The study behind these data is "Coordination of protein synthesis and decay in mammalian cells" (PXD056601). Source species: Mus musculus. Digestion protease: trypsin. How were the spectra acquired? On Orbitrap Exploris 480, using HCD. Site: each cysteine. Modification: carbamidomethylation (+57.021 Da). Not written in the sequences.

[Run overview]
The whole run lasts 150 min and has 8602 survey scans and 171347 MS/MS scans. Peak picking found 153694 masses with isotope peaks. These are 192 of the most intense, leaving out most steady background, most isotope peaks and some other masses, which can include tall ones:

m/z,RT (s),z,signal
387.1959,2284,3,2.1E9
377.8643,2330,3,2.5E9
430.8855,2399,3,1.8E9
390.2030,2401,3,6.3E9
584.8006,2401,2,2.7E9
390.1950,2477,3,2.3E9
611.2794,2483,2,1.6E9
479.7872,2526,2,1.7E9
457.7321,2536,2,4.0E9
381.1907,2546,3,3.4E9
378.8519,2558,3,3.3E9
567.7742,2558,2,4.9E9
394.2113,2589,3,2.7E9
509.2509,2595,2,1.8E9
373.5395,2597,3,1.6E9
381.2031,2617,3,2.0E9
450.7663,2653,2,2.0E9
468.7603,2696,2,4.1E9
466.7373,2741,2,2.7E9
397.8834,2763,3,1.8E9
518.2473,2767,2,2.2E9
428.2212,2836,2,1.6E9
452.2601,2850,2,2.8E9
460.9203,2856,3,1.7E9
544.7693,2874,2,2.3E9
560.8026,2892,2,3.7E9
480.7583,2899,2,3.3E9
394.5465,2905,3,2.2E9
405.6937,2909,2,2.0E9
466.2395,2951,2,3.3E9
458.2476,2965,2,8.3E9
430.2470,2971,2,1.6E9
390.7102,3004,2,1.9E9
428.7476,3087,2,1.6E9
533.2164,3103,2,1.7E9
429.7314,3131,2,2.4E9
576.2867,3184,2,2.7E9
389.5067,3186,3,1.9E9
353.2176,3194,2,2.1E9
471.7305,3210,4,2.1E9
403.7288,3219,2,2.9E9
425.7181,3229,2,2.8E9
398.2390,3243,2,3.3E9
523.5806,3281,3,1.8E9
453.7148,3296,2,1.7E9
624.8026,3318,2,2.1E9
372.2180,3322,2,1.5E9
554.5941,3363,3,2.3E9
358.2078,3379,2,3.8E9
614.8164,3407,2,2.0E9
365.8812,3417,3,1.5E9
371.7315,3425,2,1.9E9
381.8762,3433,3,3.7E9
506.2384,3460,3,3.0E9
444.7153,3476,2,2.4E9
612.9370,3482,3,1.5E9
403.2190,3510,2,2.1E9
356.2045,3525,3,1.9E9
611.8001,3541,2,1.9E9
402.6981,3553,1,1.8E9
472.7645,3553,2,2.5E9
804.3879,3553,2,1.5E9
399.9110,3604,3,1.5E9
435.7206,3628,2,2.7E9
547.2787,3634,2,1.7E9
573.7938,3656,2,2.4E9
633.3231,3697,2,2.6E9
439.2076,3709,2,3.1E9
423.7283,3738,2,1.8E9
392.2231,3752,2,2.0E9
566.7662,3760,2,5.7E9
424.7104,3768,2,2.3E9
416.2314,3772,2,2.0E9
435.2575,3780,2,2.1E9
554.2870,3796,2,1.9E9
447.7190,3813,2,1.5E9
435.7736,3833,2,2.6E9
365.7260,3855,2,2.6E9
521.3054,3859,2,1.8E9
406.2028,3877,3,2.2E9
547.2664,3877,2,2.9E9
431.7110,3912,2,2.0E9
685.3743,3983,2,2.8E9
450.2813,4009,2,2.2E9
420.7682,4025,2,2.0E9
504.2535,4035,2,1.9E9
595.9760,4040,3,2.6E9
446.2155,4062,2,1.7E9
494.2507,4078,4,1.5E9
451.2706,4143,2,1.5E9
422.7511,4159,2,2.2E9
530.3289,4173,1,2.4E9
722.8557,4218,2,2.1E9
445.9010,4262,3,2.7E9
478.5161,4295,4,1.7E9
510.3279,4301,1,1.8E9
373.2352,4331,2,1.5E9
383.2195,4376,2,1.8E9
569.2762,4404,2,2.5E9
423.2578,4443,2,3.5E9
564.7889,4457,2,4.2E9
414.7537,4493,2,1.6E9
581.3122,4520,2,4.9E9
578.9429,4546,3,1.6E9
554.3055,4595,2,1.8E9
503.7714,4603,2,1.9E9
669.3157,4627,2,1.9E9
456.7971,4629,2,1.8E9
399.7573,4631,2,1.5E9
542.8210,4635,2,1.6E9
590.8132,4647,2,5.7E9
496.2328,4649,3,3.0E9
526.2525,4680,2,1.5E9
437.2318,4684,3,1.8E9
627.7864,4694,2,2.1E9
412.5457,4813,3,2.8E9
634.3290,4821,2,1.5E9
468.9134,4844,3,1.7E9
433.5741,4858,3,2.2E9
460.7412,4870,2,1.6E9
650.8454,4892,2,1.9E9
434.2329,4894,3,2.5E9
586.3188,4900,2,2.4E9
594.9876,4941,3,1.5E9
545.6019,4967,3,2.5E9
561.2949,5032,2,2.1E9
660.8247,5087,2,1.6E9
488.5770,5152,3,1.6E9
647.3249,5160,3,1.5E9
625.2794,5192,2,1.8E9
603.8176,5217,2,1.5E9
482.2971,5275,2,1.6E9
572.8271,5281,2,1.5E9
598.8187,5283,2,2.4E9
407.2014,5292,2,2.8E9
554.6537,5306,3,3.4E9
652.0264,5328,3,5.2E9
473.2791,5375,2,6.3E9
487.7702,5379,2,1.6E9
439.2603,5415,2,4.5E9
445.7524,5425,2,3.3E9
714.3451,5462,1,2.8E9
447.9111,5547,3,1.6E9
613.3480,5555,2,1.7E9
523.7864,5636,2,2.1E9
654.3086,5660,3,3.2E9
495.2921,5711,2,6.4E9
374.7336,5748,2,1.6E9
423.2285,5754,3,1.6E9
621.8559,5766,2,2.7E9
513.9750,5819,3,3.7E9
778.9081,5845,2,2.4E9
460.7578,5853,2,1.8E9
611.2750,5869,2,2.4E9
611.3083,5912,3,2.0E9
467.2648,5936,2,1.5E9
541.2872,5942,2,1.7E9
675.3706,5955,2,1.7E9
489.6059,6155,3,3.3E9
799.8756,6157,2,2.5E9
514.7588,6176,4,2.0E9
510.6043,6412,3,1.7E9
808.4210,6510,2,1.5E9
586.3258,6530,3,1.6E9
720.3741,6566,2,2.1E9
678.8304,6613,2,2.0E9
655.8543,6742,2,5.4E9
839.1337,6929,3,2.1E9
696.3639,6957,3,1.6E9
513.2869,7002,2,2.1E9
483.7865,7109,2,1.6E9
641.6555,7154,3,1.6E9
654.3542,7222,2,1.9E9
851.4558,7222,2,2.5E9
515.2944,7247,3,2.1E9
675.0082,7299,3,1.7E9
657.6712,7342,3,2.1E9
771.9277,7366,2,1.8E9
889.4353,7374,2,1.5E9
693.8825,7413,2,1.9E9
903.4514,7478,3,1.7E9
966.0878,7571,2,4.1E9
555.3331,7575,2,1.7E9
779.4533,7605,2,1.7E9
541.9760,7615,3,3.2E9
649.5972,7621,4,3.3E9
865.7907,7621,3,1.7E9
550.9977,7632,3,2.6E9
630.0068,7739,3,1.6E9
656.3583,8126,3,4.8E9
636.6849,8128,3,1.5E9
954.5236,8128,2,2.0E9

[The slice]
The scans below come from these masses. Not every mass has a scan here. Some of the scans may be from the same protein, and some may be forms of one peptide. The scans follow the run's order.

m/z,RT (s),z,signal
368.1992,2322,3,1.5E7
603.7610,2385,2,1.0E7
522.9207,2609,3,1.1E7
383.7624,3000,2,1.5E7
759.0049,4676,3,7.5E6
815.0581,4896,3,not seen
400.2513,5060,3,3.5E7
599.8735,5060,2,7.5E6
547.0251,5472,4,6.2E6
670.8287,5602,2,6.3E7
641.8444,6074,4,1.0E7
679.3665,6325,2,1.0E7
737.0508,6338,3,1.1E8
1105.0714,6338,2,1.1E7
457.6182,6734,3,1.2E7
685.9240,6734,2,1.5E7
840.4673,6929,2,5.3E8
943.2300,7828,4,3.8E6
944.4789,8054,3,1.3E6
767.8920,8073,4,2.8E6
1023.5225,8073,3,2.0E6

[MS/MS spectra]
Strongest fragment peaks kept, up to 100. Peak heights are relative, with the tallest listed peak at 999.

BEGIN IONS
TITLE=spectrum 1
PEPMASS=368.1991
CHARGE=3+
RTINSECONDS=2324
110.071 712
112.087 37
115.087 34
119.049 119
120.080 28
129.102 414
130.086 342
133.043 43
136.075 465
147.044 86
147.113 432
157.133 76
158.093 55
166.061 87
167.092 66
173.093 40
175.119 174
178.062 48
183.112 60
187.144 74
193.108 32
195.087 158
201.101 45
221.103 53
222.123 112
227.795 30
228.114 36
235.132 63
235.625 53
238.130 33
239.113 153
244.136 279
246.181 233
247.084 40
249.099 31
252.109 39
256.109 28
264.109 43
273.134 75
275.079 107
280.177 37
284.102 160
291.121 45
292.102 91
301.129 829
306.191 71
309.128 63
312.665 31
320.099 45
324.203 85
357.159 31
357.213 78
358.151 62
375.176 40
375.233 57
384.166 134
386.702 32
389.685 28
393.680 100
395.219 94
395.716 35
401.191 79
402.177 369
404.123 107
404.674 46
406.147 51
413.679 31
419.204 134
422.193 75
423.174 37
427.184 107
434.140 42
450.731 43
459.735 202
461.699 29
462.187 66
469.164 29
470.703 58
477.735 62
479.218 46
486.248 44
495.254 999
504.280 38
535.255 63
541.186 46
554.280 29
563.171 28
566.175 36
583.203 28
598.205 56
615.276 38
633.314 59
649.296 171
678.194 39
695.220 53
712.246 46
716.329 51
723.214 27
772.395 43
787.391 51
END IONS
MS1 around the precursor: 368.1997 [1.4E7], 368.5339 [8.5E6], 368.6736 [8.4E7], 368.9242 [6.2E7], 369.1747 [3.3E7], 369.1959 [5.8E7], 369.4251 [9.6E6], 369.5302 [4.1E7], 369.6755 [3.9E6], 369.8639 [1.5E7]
Proposed peptide: LAEREETVR
Confidence in the match: secure
Other candidates: none in contention
Source protein: A-kinase anchor protein 13 (Akap13, E9Q394)
Identified fragments: [(112.087, "immonium R-17"), (157.133, "a2"), (158.093, "y1-17"), (175.119, "y1"), (375.233, "y3"), (386.702, "y6-17^2+"), (395.219, "y6^2+"), (450.731, "y7-18^2+"), (459.735, "y7^2+"), (486.248, "y8-18^2+"), (495.254, "y8^2+"), (504.280, "y4"), (633.314, "y5"), (772.395, "y6-17")]

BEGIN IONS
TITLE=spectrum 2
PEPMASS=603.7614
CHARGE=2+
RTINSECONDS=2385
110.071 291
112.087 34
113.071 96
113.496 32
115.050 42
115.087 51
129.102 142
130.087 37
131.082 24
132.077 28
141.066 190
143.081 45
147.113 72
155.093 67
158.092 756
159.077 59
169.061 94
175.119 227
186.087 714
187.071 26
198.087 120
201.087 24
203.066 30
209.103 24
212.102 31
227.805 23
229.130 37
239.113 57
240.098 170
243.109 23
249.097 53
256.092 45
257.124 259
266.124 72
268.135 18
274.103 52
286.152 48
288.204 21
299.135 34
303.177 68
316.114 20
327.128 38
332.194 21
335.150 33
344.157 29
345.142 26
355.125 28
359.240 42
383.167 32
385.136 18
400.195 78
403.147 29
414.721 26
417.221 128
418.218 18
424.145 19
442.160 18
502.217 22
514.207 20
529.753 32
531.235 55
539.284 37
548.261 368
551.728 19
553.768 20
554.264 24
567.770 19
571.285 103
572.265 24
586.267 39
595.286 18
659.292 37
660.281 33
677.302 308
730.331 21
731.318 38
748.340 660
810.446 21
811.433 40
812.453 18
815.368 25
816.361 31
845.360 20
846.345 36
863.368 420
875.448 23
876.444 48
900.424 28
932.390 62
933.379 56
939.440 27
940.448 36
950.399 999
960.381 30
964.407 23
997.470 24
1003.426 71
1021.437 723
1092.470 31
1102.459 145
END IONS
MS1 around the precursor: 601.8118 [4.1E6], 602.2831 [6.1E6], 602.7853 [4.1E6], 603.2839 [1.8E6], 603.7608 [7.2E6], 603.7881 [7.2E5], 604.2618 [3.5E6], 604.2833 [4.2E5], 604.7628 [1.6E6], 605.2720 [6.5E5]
Proposed peptide: NAASDAEMNQR
Confidence in the match: secure
Other candidates: none in contention
Source protein: A-kinase anchor protein 13 (Akap13, E9Q394)
Identified fragments: [(112.087, "immonium R-17"), (115.087, "int AA-28"), (131.082, "int AS-28"), (141.066, "int AS-18"), (143.081, "int AA"), (158.092, "a2"), (159.077, "int AS"), (169.061, "b2-17"), (175.119, "y1"), (186.087, "b2"), (187.071, "int DA"), (201.087, "int AE"), (203.066, "int SD"), (229.130, "a3"), (239.113, "b3-18"), (240.098, "b3-17"), (243.109, "int NQ"), (256.092, "int ASD-18"), (257.124, "b3"), (274.103, "int ASD"), (286.152, "y2-17"), (303.177, "y2"), (316.114, "int DAE"), (327.128, "b4-17"), (344.157, "b4"), (345.142, "int AASD"), (400.195, "y3-17"), (403.147, "int SDAE"), (417.221, "y3"), (442.160, "b5-17"), (502.217, "y9-18^2+"), (531.235, "y4-17"), (548.261, "y4"), (659.292, "y5-18"), (660.281, "y5-17"), (677.302, "y5"), (730.331, "y6-18"), (731.318, "y6-17"), (748.340, "y6"), (845.360, "y7-18"), (846.345, "y7-17"), (863.368, "y7"), (932.390, "y8-18"), (933.379, "y8-17"), (950.399, "y8"), (1003.426, "y9-18"), (1021.437, "y9"), (1092.470, "y10")]

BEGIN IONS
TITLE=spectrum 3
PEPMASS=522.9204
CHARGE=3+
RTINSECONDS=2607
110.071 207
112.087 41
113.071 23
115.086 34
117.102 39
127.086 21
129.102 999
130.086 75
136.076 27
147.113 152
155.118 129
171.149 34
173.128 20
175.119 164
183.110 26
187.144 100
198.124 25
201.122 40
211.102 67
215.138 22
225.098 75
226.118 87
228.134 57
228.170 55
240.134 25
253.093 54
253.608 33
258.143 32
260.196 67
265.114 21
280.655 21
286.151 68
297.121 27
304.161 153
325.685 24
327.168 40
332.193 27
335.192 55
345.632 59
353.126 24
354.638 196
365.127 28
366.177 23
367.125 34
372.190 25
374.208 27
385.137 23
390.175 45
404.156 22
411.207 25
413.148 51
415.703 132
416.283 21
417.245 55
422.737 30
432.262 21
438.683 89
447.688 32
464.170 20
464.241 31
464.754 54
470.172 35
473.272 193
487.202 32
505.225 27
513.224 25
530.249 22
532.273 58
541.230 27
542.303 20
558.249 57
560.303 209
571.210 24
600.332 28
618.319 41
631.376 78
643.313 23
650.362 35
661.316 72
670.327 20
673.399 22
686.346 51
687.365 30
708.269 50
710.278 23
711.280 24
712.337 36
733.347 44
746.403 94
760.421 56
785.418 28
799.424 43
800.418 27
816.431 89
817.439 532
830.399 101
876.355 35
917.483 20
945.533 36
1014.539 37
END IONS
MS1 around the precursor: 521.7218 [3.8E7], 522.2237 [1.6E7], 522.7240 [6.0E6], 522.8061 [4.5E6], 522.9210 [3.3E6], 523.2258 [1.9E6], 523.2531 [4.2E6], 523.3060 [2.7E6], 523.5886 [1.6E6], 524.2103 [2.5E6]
Proposed peptide: HSSHGSDVSLPQTSK
Confidence in the match: secure
Other candidates: none in contention
Source protein: A-kinase anchor protein 13 (Akap13, E9Q394)
Identified fragments: [(110.071, "immonium H"), (129.102, "y1-18"), (130.086, "y1-17"), (147.113, "y1"), (225.098, "b2"), (253.608, "b5^2+"), (280.655, "y5^2+"), (297.121, "b6^2+"), (327.168, "int PQT"), (335.192, "y3"), (345.632, "b7-18^2+"), (354.638, "b7^2+"), (438.683, "b9-18^2+"), (447.688, "b9^2+"), (560.303, "y5"), (708.269, "b7"), (760.421, "y7"), (876.355, "b9-18")]
Likely interfering peptide: VKADTNGVIK [z=2] - b2 228.170, y2 260.196, y4 416.283, y6 631.376, b7 686.346, y7 746.403, b8 785.418, y8 817.439, y9 945.533

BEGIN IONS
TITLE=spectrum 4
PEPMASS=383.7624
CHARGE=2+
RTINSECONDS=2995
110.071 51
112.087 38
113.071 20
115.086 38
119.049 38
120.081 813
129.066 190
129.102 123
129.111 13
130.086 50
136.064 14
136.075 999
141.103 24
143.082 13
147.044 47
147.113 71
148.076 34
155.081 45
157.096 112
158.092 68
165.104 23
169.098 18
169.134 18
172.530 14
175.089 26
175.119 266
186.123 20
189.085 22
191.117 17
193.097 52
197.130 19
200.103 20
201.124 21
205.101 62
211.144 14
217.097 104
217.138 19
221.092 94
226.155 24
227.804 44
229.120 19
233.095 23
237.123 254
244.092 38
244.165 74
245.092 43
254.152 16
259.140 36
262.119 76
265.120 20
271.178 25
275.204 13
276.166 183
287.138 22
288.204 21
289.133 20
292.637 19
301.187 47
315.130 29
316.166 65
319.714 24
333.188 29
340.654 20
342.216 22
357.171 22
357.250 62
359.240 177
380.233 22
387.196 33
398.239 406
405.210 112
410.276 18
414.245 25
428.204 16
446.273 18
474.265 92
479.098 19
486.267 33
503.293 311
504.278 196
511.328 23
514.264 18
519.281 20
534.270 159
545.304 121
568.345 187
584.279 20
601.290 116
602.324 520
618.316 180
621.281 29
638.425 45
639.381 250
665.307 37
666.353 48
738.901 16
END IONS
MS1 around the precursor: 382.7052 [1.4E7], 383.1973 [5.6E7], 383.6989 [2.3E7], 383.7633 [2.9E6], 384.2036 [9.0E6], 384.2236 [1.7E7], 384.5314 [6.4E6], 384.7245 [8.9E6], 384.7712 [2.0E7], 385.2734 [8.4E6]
Proposed peptide: KPALPLK
Confidence in the match: favoured
Other candidates: none in contention
Source protein: CTD small phosphatase-like protein 2 (Ctdspl2, Q8BG15), if the peptide is right
Identified fragments: [(129.102, "y1-18"), (130.086, "y1-17"), (147.113, "y1"), (197.130, "b4-17^2+"), (226.155, "b2"), (319.714, "y6^2+"), (357.250, "y3"), (410.276, "b4"), (638.425, "y6")]
Likely interfering peptide: GAAGLPGPK [z=2] - b2 129.066, b3 200.103, y2 244.165, y3 301.187, y4 398.239, y5 511.328, y6 568.345, y7 639.381

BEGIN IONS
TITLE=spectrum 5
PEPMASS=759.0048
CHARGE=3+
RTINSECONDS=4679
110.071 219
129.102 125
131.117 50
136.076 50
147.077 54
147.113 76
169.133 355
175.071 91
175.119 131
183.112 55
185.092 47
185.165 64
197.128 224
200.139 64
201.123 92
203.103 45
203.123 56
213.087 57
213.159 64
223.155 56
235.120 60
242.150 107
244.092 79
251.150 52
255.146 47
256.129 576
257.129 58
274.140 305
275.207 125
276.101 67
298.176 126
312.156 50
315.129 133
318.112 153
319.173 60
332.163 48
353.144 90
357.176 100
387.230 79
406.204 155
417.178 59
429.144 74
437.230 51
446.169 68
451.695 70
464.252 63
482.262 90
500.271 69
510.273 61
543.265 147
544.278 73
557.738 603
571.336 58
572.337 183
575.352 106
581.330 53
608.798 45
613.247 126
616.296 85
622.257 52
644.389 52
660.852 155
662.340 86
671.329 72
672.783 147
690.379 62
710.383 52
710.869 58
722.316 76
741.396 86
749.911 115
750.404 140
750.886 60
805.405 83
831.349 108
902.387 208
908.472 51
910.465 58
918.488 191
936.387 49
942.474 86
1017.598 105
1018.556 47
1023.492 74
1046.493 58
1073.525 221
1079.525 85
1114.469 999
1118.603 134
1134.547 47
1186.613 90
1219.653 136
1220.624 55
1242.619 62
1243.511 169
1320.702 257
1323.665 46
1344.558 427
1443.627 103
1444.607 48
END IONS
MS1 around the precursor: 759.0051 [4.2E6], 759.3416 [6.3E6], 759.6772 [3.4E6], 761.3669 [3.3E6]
Proposed peptide: SSVLQDAMVTEPDACQHSSGR
Confidence in the match: secure
Other candidates: none in contention
Source protein: A-kinase anchor protein 13 (Akap13, E9Q394)
Identified fragments: [(110.071, "immonium H"), (147.077, "a2"), (175.071, "b2"), (175.119, "y1"), (183.112, "int VT-18"), (185.092, "int PD-28"), (185.165, "int VL-28"), (201.123, "int VT"), (213.087, "int PD"), (213.159, "int VL"), (242.150, "int LQ"), (244.092, "int QD"), (256.129, "b3-18"), (274.140, "b3"), (315.129, "int QDA"), (318.112, "int DAM"), (319.173, "y3"), (332.163, "int MVT"), (357.176, "int LQD"), (406.204, "y4"), (417.178, "int DAMV"), (446.169, "int QDAM"), (451.695, "y8^2+"), (543.265, "y5"), (557.738, "y10^2+"), (622.257, "y11^2+"), (672.783, "y12^2+"), (722.316, "y13^2+"), (831.349, "y7"), (902.387, "y8"), (936.387, "y17-17^2+"), (1114.469, "y10"), (1243.511, "y11"), (1344.558, "y12"), (1443.627, "y13")]

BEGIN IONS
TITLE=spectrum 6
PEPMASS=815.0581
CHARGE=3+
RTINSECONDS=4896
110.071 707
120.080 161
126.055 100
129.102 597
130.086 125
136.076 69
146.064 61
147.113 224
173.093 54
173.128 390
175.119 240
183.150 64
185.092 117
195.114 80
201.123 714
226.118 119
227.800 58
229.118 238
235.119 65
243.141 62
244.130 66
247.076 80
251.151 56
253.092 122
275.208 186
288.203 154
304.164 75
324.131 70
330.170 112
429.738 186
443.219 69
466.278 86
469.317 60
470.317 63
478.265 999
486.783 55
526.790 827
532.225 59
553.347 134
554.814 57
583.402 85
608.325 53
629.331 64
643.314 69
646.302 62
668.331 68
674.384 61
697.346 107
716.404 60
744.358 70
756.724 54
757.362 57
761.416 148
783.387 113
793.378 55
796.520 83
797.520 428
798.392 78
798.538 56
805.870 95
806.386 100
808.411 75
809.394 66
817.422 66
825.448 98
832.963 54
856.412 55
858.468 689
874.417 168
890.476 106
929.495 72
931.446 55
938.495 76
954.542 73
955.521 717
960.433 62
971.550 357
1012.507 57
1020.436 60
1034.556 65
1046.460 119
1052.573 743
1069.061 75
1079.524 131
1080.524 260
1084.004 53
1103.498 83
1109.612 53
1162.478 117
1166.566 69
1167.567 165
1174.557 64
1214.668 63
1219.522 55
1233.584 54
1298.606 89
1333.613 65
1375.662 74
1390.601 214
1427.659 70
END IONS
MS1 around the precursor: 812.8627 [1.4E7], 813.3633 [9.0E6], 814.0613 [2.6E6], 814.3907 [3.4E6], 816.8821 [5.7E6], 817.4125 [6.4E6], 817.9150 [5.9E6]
Proposed peptide: DLSDTDKVGDGATDPPPSSAVELR with an M+1 precursor
Confidence in the match: secure
Other candidates: none in contention
Source protein: A-kinase anchor protein 13 (Akap13, E9Q394)
Identified fragments: [(173.093, "int AT"), (175.119, "y1"), (185.092, "int PS"), (195.114, "int PP"), (201.123, "a2"), (229.118, "b2"), (244.130, "int DK"), (288.203, "y2"), (429.738, "y8^2+"), (478.265, "y9^2+"), (526.790, "y10^2+"), (532.225, "b5"), (674.384, "y6"), (761.416, "y7"), (856.412, "b8-18"), (858.468, "y8"), (874.417, "b8"), (938.495, "y9-17"), (955.521, "y9"), (1034.556, "y10-18"), (1046.460, "b10"), (1052.573, "y10"), (1390.601, "b14")]

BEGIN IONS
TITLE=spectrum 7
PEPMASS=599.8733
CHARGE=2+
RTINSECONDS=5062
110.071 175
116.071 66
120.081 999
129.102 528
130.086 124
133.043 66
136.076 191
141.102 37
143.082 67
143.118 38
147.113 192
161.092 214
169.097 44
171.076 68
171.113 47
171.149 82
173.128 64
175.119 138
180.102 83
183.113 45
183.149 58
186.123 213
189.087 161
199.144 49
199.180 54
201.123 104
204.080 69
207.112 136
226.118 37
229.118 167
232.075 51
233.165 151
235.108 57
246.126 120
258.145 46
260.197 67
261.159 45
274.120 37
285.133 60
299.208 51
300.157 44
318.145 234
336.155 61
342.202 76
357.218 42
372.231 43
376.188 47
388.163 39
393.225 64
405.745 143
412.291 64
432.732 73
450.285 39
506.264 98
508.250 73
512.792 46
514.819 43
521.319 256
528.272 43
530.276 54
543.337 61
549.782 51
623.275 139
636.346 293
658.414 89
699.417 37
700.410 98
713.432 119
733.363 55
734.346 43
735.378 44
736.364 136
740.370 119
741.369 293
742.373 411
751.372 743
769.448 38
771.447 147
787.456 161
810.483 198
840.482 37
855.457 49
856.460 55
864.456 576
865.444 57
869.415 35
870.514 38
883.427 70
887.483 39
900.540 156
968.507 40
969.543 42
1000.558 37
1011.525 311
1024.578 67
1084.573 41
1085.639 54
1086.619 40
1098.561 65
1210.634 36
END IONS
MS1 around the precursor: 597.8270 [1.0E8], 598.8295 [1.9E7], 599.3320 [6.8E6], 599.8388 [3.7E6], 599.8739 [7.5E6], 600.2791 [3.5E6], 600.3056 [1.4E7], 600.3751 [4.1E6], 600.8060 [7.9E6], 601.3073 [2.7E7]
Proposed peptide: IGKIEGLEVLK
Confidence in the match: probable
Other candidates: none in contention
Source protein: Protein phosphatase 1 regulatory subunit 7 (Ppp1r7, Q3UM45)
Identified fragments: [(129.102, "y1-18"), (130.086, "y1-17"), (143.118, "a2"), (147.113, "y1"), (171.113, "b2"), (260.197, "y2"), (299.208, "b3"), (412.291, "b4"), (514.819, "y9^2+"), (543.337, "y10^2+"), (658.414, "y6"), (769.448, "y7-18"), (787.456, "y7"), (840.482, "b8"), (900.540, "y8")]

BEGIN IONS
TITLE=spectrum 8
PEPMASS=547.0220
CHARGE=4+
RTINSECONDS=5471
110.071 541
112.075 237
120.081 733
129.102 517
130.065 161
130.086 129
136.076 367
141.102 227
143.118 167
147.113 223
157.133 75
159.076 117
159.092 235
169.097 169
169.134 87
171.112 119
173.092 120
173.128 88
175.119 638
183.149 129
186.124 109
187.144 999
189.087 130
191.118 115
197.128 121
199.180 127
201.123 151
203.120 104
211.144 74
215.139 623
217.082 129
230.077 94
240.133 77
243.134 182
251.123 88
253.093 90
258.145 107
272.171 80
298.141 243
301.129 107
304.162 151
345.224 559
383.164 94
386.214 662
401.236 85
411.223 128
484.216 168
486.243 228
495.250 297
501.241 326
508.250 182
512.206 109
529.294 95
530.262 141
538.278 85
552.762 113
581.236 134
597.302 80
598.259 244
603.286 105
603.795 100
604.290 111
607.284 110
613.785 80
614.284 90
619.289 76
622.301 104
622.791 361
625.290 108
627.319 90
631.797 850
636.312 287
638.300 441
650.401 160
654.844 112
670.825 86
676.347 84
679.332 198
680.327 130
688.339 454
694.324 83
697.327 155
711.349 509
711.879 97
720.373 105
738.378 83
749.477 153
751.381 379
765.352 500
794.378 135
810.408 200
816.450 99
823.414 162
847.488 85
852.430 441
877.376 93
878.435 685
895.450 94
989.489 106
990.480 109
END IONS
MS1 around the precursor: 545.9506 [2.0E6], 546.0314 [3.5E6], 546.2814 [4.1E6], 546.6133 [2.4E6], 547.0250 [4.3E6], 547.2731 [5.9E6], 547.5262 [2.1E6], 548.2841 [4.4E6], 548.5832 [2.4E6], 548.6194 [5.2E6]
Proposed peptide: LPAEWNVLGTDHTLHDGGPR
Confidence in the match: secure
Other candidates: none in contention
Source protein: A-kinase anchor protein 13 (Akap13, E9Q394)
Identified fragments: [(110.071, "immonium H"), (159.092, "immonium W"), (175.119, "y1"), (183.149, "a2"), (211.144, "b2"), (230.077, "int DGG"), (251.123, "y5^2+"), (272.171, "y2"), (298.141, "int PAE"), (386.214, "y4"), (411.223, "b4"), (484.216, "y5-17"), (486.243, "y9-18^2+"), (495.250, "y9^2+"), (501.241, "y5"), (530.262, "y15^3+"), (552.762, "y10^2+"), (597.302, "b5"), (598.259, "int PAEWN"), (603.286, "y11^2+"), (622.791, "y12-18^2+"), (631.797, "y12^2+"), (638.300, "y6"), (679.332, "y13-18^2+"), (688.339, "y13^2+"), (694.324, "b6-17"), (697.327, "int PAEWNV"), (711.349, "b6"), (751.381, "y7"), (810.408, "b7"), (852.430, "y8"), (989.489, "y9")]

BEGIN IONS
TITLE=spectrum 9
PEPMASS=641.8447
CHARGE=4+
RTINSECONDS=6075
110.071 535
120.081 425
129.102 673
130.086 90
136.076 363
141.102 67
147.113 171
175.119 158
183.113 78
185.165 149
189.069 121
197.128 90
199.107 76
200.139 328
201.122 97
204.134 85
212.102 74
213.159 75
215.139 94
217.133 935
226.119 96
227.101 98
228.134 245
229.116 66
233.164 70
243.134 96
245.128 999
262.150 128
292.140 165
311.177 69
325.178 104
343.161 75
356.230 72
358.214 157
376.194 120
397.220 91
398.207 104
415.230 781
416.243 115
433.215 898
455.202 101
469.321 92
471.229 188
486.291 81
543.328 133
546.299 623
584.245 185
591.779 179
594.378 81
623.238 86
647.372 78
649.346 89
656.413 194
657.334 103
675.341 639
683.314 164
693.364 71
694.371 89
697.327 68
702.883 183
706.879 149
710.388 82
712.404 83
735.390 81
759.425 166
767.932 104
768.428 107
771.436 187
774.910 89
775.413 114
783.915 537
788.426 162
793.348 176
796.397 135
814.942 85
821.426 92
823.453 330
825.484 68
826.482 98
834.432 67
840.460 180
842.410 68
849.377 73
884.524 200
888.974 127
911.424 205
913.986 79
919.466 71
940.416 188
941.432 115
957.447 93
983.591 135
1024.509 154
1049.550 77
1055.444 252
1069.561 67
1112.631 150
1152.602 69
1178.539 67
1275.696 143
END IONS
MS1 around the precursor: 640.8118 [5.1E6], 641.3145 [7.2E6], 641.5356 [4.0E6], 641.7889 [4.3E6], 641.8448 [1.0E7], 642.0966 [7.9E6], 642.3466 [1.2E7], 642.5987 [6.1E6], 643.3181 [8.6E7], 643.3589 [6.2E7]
Proposed peptide: INKIENISNLHQLQMLELGSNR
Confidence in the match: secure
Other candidates: none in contention
Source protein: Protein phosphatase 1 regulatory subunit 7 (Ppp1r7, Q3UM45)
Identified fragments: [(110.071, "immonium H"), (175.119, "y1"), (200.139, "a2"), (228.134, "b2"), (356.230, "b3"), (376.194, "y3"), (433.215, "y4"), (546.299, "y5"), (657.334, "y6-18"), (675.341, "y6"), (694.371, "b12-17^2+"), (702.883, "b12^2+"), (712.404, "b6"), (759.425, "b13^2+"), (788.426, "y7"), (814.942, "b14-17^2+"), (823.453, "b14^2+"), (825.484, "b7"), (888.974, "b15^2+"), (919.466, "y8")]
Likely interfering peptide: NLDFGIDMDSR [z=2] - y2 262.150, b3 343.161, y7 793.348, y8 940.416, y9 1055.444

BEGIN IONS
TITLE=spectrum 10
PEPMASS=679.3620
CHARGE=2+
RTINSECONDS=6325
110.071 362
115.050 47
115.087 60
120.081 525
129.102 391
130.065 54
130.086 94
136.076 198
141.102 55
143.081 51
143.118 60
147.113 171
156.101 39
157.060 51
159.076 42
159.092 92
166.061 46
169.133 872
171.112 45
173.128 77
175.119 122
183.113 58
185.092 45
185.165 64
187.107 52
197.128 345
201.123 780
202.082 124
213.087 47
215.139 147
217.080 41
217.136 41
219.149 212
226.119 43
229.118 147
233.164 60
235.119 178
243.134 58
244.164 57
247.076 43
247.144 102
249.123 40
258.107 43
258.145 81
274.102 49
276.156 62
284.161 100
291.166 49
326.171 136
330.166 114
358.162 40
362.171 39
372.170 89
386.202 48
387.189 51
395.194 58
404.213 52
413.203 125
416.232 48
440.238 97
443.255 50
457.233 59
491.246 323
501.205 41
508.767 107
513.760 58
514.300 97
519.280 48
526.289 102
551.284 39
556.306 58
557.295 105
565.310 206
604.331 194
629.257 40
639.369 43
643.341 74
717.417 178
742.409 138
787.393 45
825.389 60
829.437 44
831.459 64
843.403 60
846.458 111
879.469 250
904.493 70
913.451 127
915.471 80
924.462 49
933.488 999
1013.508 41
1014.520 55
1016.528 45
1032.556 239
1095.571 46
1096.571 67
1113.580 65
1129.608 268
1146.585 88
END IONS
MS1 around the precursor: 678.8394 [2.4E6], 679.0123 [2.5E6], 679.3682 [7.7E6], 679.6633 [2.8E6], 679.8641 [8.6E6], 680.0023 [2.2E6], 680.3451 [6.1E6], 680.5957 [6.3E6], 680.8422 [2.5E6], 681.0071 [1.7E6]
Proposed peptide: DIPVSELLSQEK
Confidence in the match: secure
Other candidates: none in contention
Source protein: a variant or close relative of A-kinase anchor protein 13 (Akap13, E9Q394)
Identified fragments: [(129.102, "y1-18"), (130.086, "y1-17"), (147.113, "y1"), (201.123, "a2"), (229.118, "b2"), (258.145, "y2-18"), (276.156, "y2"), (284.161, "int PVS"), (326.171, "b3"), (330.166, "int SEL"), (386.202, "y3-18"), (387.189, "y3-17"), (404.213, "y3"), (413.203, "int PVSE"), (491.246, "y4"), (526.289, "int PVSEL"), (556.306, "y10-18^2+"), (565.310, "y10^2+"), (604.331, "y5"), (639.369, "int PVSELL"), (717.417, "y6"), (829.437, "y7-17"), (846.458, "y7"), (915.471, "y8-18"), (933.488, "y8"), (1032.556, "y9"), (1129.608, "y10")]

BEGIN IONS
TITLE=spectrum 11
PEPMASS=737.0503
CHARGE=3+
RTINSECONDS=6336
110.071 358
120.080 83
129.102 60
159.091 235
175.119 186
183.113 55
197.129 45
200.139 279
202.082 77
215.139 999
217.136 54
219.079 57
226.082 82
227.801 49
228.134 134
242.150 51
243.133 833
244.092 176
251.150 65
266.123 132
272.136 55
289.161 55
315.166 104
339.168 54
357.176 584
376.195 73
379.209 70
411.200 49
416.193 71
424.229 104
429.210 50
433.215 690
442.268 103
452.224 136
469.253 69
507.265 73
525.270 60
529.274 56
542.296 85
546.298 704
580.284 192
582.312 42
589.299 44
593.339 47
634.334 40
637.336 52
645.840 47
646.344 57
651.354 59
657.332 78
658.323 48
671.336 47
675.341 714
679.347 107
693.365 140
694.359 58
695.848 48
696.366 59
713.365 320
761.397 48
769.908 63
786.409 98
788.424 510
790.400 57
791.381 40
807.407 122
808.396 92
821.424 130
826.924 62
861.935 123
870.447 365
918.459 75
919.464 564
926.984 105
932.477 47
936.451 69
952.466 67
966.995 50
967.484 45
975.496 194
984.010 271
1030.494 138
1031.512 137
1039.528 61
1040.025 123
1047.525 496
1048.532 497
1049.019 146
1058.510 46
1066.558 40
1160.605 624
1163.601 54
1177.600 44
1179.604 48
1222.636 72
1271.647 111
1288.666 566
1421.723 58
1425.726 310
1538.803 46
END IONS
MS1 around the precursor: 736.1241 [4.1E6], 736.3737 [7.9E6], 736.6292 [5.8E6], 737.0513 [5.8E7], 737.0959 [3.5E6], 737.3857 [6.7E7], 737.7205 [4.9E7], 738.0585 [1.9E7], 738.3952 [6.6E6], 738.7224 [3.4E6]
Compared with scan 9, this peptide measures about 355.22 Da lighter. Recurring here: scan 9's y1, y3, y4, y5, y6, y7 and y8. Shifted by that mass, divided by the ion's charge: scan 9's b6 to 357.176 (b3 here), b12^2+ to 525.270 (b9^2+ here), b14^2+ to 645.840 (b11^2+ here).
Proposed peptide: IENISNLHQLQMLELGSNR
Confidence in the match: secure
Other candidates: none in contention
Source protein: Protein phosphatase 1 regulatory subunit 7 (Ppp1r7, Q3UM45)
Identified fragments: [(110.071, "immonium H"), (175.119, "y1"), (200.139, "int NI-28"), (202.082, "int SN"), (215.139, "a2"), (226.082, "int EN-18"), (228.134, "int NI"), (242.150, "int QL"), (243.133, "b2"), (244.092, "int EN"), (251.150, "int LH"), (266.123, "int HQ"), (272.136, "y2-17"), (289.161, "y2"), (315.166, "int NIS"), (339.168, "b3-18"), (357.176, "b3"), (376.195, "y3"), (379.209, "int LHQ"), (416.193, "y4-17"), (429.210, "int NISN"), (433.215, "y4"), (452.224, "int SNLH"), (507.265, "int HQLQ"), (525.270, "b9^2+"), (529.274, "y5-17"), (546.298, "y5"), (637.336, "b11-17^2+"), (645.840, "b11^2+"), (646.344, "b11^2+ 13C"), (657.332, "y6-18"), (671.336, "b6"), (675.341, "y6"), (713.365, "y12^2+"), (761.397, "y13-17^2+"), (769.908, "y13^2+"), (788.424, "y7"), (826.924, "y14^2+"), (861.935, "y15-17^2+"), (870.447, "y15^2+"), (919.464, "y8"), (926.984, "y16^2+"), (975.496, "y17-17^2+"), (984.010, "y17^2+"), (1030.494, "y9-17"), (1039.528, "y18-18^2+"), (1040.025, "y18-17^2+"), (1047.525, "y9"), (1048.532, "y18^2+"), (1160.605, "y10"), (1271.647, "y11-17"), (1288.666, "y11"), (1421.723, "b12"), (1425.726, "y12"), (1538.803, "y13")]

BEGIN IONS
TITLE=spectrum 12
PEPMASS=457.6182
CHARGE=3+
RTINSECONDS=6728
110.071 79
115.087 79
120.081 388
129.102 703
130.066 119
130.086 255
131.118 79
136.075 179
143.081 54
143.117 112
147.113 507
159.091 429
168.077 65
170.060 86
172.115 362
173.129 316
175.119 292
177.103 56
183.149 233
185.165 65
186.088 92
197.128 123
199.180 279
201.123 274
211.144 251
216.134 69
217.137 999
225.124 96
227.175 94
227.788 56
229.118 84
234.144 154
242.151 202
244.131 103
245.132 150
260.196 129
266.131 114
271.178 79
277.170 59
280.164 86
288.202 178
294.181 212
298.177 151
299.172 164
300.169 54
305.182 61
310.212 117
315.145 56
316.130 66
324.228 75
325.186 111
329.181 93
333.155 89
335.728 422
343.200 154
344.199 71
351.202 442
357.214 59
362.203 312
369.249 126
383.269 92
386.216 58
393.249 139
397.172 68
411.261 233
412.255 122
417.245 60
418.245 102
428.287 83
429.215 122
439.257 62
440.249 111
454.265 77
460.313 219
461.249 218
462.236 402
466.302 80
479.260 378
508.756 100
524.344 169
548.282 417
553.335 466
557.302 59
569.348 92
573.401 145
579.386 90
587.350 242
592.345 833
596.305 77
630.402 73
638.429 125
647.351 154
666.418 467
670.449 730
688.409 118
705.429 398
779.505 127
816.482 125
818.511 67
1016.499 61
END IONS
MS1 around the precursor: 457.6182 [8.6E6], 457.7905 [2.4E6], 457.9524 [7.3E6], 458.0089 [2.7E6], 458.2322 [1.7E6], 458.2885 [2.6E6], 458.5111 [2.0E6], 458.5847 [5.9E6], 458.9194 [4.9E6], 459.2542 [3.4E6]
Proposed peptide: DKVIPLIIQGFK
Confidence in the match: probable
Other candidates: none in contention
Source protein: Selenide, water dikinase 1 (Sephs1, Q8BH69)
Identified fragments: [(120.081, "immonium F"), (129.102, "y1-18"), (130.086, "y1-17"), (147.113, "y1"), (216.134, "a2"), (244.131, "b2"), (277.170, "b5^2+"), (294.181, "y2"), (299.172, "int IQG"), (310.212, "int VIP"), (324.228, "int IPL"), (325.186, "b3-18"), (333.155, "int QGF"), (343.200, "b3"), (351.202, "y3"), (412.255, "int IIQG"), (439.257, "b4-17"), (461.249, "y4-18"), (462.236, "y4-17"), (479.260, "y4"), (553.335, "b5"), (592.345, "y5"), (666.418, "b6"), (688.409, "y6-17"), (705.429, "y6"), (779.505, "b7"), (818.511, "y7")]
Likely interfering peptide: SIQLDGLVWGASK [z=3] - b2 201.123, y2 234.144, y3 305.182, b3 329.181, y4 362.203, y5 548.282, y6 647.351

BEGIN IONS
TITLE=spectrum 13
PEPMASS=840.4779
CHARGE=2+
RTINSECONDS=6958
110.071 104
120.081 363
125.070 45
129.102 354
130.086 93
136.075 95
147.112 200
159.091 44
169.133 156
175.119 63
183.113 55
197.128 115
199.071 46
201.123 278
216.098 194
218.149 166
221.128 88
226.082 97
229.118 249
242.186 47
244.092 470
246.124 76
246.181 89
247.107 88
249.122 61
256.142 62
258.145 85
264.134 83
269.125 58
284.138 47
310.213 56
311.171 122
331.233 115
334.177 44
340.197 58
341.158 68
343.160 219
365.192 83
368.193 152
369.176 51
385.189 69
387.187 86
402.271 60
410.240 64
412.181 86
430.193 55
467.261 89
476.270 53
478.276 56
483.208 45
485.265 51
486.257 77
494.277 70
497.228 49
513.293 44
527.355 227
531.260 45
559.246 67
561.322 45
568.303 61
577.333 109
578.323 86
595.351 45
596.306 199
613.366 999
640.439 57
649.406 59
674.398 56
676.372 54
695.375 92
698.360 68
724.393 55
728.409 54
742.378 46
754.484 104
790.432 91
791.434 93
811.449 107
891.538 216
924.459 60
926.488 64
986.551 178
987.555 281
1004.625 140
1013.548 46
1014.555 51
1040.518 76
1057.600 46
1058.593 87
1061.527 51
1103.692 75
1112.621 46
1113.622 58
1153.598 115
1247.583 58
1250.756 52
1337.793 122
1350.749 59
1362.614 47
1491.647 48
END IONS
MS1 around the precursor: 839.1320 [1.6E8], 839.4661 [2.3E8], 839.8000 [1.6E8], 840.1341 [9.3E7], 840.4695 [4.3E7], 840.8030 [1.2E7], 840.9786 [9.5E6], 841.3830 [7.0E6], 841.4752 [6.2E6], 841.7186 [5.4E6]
Proposed peptide: NEVSFVIHNLPVLAK
Confidence in the match: secure
Other candidates: none in contention
Source protein: Selenide, water dikinase 1 (Sephs1, Q8BH69)
Identified fragments: [(110.071, "immonium H"), (120.081, "immonium F"), (129.102, "y1-18"), (130.086, "y1-17"), (147.112, "y1"), (201.123, "y2-17"), (216.098, "a2"), (218.149, "y2"), (226.082, "b2-18"), (244.092, "b2"), (310.213, "int LPV"), (331.233, "y3"), (334.177, "int VSF"), (343.160, "b3"), (365.192, "int IHN"), (412.181, "b4-18"), (430.193, "b4"), (478.276, "int IHNL"), (527.355, "y5"), (559.246, "b5-18"), (568.303, "b10-18^2+"), (640.439, "y6"), (754.484, "y7"), (891.538, "y8"), (1004.625, "y9"), (1040.518, "b9"), (1103.692, "y10"), (1153.598, "b10"), (1250.756, "y11"), (1337.793, "y12")]
Likely interfering peptide: VETGVLKPGMVVTFAPVNVTTEVK [z=3] - b2 229.118, y2 246.181, b4 387.187, y4 476.270, b5 486.257, y7 790.432, y9 986.551

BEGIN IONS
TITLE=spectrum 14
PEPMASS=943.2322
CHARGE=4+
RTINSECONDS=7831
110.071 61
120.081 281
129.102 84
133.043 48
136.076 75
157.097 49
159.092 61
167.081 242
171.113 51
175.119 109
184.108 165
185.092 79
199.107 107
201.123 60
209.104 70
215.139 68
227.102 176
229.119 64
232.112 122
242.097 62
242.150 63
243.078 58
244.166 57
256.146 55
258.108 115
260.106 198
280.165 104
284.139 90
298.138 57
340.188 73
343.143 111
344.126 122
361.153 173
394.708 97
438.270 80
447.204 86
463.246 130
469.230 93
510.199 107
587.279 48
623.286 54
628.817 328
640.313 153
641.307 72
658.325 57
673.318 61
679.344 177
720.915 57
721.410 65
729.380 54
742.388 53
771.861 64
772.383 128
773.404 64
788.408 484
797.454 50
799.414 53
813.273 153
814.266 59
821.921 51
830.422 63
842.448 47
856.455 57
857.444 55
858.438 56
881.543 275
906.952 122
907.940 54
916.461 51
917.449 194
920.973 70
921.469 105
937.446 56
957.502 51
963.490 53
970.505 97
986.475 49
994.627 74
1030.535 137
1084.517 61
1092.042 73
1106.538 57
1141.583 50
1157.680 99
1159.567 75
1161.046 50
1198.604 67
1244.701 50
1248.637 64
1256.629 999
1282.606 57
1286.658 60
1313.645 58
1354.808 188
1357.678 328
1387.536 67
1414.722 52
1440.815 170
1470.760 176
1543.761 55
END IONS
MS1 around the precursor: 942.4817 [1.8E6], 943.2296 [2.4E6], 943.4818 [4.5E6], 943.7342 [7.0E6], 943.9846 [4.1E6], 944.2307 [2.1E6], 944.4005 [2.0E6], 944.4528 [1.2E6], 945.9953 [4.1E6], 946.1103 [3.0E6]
Proposed peptide: QMTPSLPEAFLDKGVTDLQEVITPEIEPLDCKR
Confidence in the match: probable
Other candidates: none in contention
Source protein: A-kinase anchor protein 13 (Akap13, E9Q394)
Identified fragments: [(120.081, "immonium F"), (129.102, "int GV-28"), (133.043, "immonium C(cam)"), (157.097, "int GV"), (167.081, "int PS-18"), (171.113, "int TP-28"), (175.119, "y1"), (185.092, "int PS"), (199.107, "int TP"), (201.123, "int SL"), (215.139, "int IT"), (227.102, "int PE"), (229.119, "int LD"), (232.112, "a2"), (242.097, "b2-18"), (242.150, "int LQ"), (243.078, "b2-17"), (258.108, "int QE"), (260.106, "b2"), (298.138, "int PEA"), (340.188, "int LPE"), (343.143, "b3-18"), (344.126, "b3-17"), (361.153, "b3"), (394.708, "y6^2+"), (463.246, "y3"), (469.230, "int PEIE"), (628.817, "y10^2+"), (640.313, "b6-18"), (658.325, "b6"), (673.318, "int PEAFLD"), (679.344, "y11^2+"), (788.408, "y6"), (858.438, "b16^2+"), (906.952, "b17-18^2+"), (917.449, "y7"), (937.446, "b9-18"), (963.490, "b18-18^2+"), (970.505, "y16^2+"), (1030.535, "y8"), (1084.517, "b10-18"), (1092.042, "b20-18^2+"), (1159.567, "y9"), (1248.637, "b23-18^2+"), (1256.629, "y10"), (1357.678, "y11"), (1470.760, "y12")]

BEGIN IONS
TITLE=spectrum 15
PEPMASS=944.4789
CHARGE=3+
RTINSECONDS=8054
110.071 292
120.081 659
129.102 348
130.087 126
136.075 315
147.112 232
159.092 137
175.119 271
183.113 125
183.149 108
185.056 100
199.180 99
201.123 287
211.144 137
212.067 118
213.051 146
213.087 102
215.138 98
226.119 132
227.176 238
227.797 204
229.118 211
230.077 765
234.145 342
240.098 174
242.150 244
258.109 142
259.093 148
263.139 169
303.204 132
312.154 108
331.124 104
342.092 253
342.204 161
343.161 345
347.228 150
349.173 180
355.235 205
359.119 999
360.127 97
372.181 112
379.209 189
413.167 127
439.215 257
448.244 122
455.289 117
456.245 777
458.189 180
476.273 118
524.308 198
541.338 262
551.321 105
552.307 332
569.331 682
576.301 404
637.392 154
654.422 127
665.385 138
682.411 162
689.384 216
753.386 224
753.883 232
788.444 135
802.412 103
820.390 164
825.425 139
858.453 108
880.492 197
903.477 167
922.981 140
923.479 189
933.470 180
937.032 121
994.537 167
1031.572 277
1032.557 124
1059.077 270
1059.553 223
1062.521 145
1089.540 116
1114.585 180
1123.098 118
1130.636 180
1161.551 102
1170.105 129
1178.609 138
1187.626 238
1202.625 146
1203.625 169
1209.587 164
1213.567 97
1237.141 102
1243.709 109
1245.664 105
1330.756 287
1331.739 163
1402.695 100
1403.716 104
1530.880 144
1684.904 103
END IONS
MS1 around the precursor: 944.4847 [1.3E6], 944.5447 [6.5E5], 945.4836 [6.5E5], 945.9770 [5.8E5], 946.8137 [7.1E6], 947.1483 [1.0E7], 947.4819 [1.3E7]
Proposed peptide: DNEVEQEDLTQSLSLVKDVIGAVDSK
Confidence in the match: secure
Other candidates: none in contention
Source protein: A-kinase anchor protein 13 (Akap13, E9Q394)
Identified fragments: [(129.102, "y1-18"), (130.087, "y1-17"), (147.112, "y1"), (212.067, "b2-18"), (213.051, "b2-17"), (230.077, "b2"), (234.145, "y2"), (242.150, "int IGA"), (331.124, "a3"), (342.092, "b3-17"), (343.161, "int NEV"), (349.173, "y3"), (359.119, "b3"), (448.244, "y4"), (458.189, "b4"), (576.301, "y6"), (689.384, "y7"), (788.444, "y8"), (880.492, "y17^2+"), (903.477, "y9"), (937.032, "y18^2+"), (994.537, "y19^2+"), (1031.572, "y10"), (1059.077, "y20^2+"), (1114.585, "y21-17^2+"), (1123.098, "y21^2+"), (1130.636, "y11"), (1178.609, "y22-18^2+"), (1187.626, "y22^2+"), (1237.141, "y23^2+"), (1243.709, "y12"), (1330.756, "y13"), (1530.880, "y15")]

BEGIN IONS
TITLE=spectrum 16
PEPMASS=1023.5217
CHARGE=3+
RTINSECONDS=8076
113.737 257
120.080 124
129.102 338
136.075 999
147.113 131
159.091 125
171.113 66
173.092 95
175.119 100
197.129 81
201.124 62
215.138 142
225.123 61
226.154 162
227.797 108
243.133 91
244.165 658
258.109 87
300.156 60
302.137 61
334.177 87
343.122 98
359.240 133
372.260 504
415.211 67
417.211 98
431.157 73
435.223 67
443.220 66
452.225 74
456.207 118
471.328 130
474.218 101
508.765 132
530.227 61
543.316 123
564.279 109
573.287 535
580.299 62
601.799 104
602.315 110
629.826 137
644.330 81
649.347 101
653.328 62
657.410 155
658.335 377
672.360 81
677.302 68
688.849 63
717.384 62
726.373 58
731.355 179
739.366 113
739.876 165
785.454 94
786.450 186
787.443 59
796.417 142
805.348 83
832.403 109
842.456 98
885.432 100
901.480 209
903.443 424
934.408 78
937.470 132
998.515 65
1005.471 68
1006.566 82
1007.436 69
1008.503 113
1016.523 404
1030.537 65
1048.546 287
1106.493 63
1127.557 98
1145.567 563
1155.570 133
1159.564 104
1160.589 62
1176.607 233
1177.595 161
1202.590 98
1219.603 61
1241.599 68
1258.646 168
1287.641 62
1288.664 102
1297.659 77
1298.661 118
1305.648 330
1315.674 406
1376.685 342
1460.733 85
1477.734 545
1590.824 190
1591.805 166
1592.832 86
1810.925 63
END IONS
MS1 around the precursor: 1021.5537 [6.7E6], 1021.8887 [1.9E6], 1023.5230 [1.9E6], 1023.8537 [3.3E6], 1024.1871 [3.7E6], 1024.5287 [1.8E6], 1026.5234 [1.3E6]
Proposed peptide: N[+0.9840]GSTLKETAIELGYLTAEQFDEWVKPK
Confidence in the match: secure
Other candidates: none in contention
Source protein: Fumarate hydratase, mitochondrial (Fh, P97807)
Identified fragments: [(120.080, "immonium F"), (129.102, "y1-18"), (136.075, "immonium Y"), (147.113, "y1"), (159.091, "immonium W"), (171.113, "int LG"), (173.092, "int TA"), (197.129, "int TL-18"), (215.138, "int TL"), (225.123, "int IE-18"), (226.154, "y2-18"), (243.133, "int IE"), (244.165, "y2"), (258.109, "int EQ"), (300.156, "int ELG"), (302.137, "int ETA"), (334.177, "int LGY"), (343.122, "b4-18"), (372.260, "y3"), (431.157, "int DEW"), (435.223, "int GYLT"), (443.220, "b9-18^2+"), (452.225, "b9^2+"), (456.207, "b5-18"), (471.328, "y4"), (474.218, "b5"), (508.765, "b10^2+"), (530.227, "int DEWV"), (564.279, "b11-18^2+"), (573.287, "b11^2+"), (580.299, "y9-17^2+"), (602.315, "b6"), (629.826, "b12^2+"), (644.330, "y10-18^2+"), (653.328, "y10^2+"), (657.410, "y5"), (658.335, "b13^2+"), (688.849, "y11^2+"), (731.355, "b7"), (739.366, "y12^2+"), (739.876, "b14^2+"), (786.450, "y6"), (796.417, "b15^2+"), (832.403, "b8"), (885.432, "b9-18"), (901.480, "y7"), (903.443, "b9"), (998.515, "b10-18"), (1016.523, "b10"), (1030.537, "y8-18"), (1048.546, "y8"), (1127.557, "b11-18"), (1145.567, "b11"), (1159.564, "y9-17"), (1160.589, "y20-18^2+"), (1176.607, "y9"), (1258.646, "b12"), (1287.641, "y10-18"), (1297.659, "b13-18"), (1298.661, "b13-17"), (1305.648, "y10"), (1315.674, "b13"), (1376.685, "y11"), (1460.733, "b14-18"), (1477.734, "y12"), (1590.824, "y13"), (1591.805, "b15"), (1810.925, "y15")]

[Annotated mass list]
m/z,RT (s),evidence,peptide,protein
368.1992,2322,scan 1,LAEREETVR,Akap13
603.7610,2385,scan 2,NAASDAEMNQR,Akap13
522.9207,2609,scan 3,HSSHGSDVSLPQTSK,Akap13
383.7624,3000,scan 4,KPALPLK (uncertain),"Ctdspl2, if the peptide is right"
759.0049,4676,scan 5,SSVLQDAMVTEPDACQHSSGR,Akap13
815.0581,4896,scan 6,DLSDTDKVGDGATDPPPSSAVELR with an M+1 precursor,Akap13
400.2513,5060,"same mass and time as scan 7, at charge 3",IGKIEGLEVLK,Ppp1r7
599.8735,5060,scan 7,IGKIEGLEVLK,Ppp1r7
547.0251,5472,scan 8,LPAEWNVLGTDHTLHDGGPR,Akap13
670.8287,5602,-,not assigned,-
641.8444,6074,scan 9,INKIENISNLHQLQMLELGSNR,Ppp1r7
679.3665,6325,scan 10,DIPVSELLSQEK,a variant or close relative of Akap13
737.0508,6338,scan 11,IENISNLHQLQMLELGSNR,Ppp1r7
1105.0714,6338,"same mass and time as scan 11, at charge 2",IENISNLHQLQMLELGSNR,Ppp1r7
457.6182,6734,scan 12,DKVIPLIIQGFK,Sephs1
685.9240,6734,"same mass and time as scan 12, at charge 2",DKVIPLIIQGFK,Sephs1
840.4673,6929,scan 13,NEVSFVIHNLPVLAK,Sephs1
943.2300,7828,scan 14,QMTPSLPEAFLDKGVTDLQEVITPEIEPLDCKR,Akap13
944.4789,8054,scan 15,DNEVEQEDLTQSLSLVKDVIGAVDSK,Akap13
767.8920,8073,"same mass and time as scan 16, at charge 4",N[+0.9840]GSTLKETAIELGYLTAEQFDEWVKPK,Fh
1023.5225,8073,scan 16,N[+0.9840]GSTLKETAIELGYLTAEQFDEWVKPK,Fh

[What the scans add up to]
- Scans 1, 2, 3, 5, 6, 8, 10, 14 and 15: 9 peptides of A-kinase anchor protein 13 (Akap13, E9Q394) or of its close relatives.
- Scans 7, 9 and 11: 3 peptides of Protein phosphatase 1 regulatory subunit 7 (Ppp1r7, Q3UM45). These scans cover residues 89-99 and 177-198 of its 361 residues.
- Scans 12 and 13: 2 peptides of Selenide, water dikinase 1 (Sephs1, Q8BH69). These scans cover residues 138-149 and 284-298 of its 392 residues.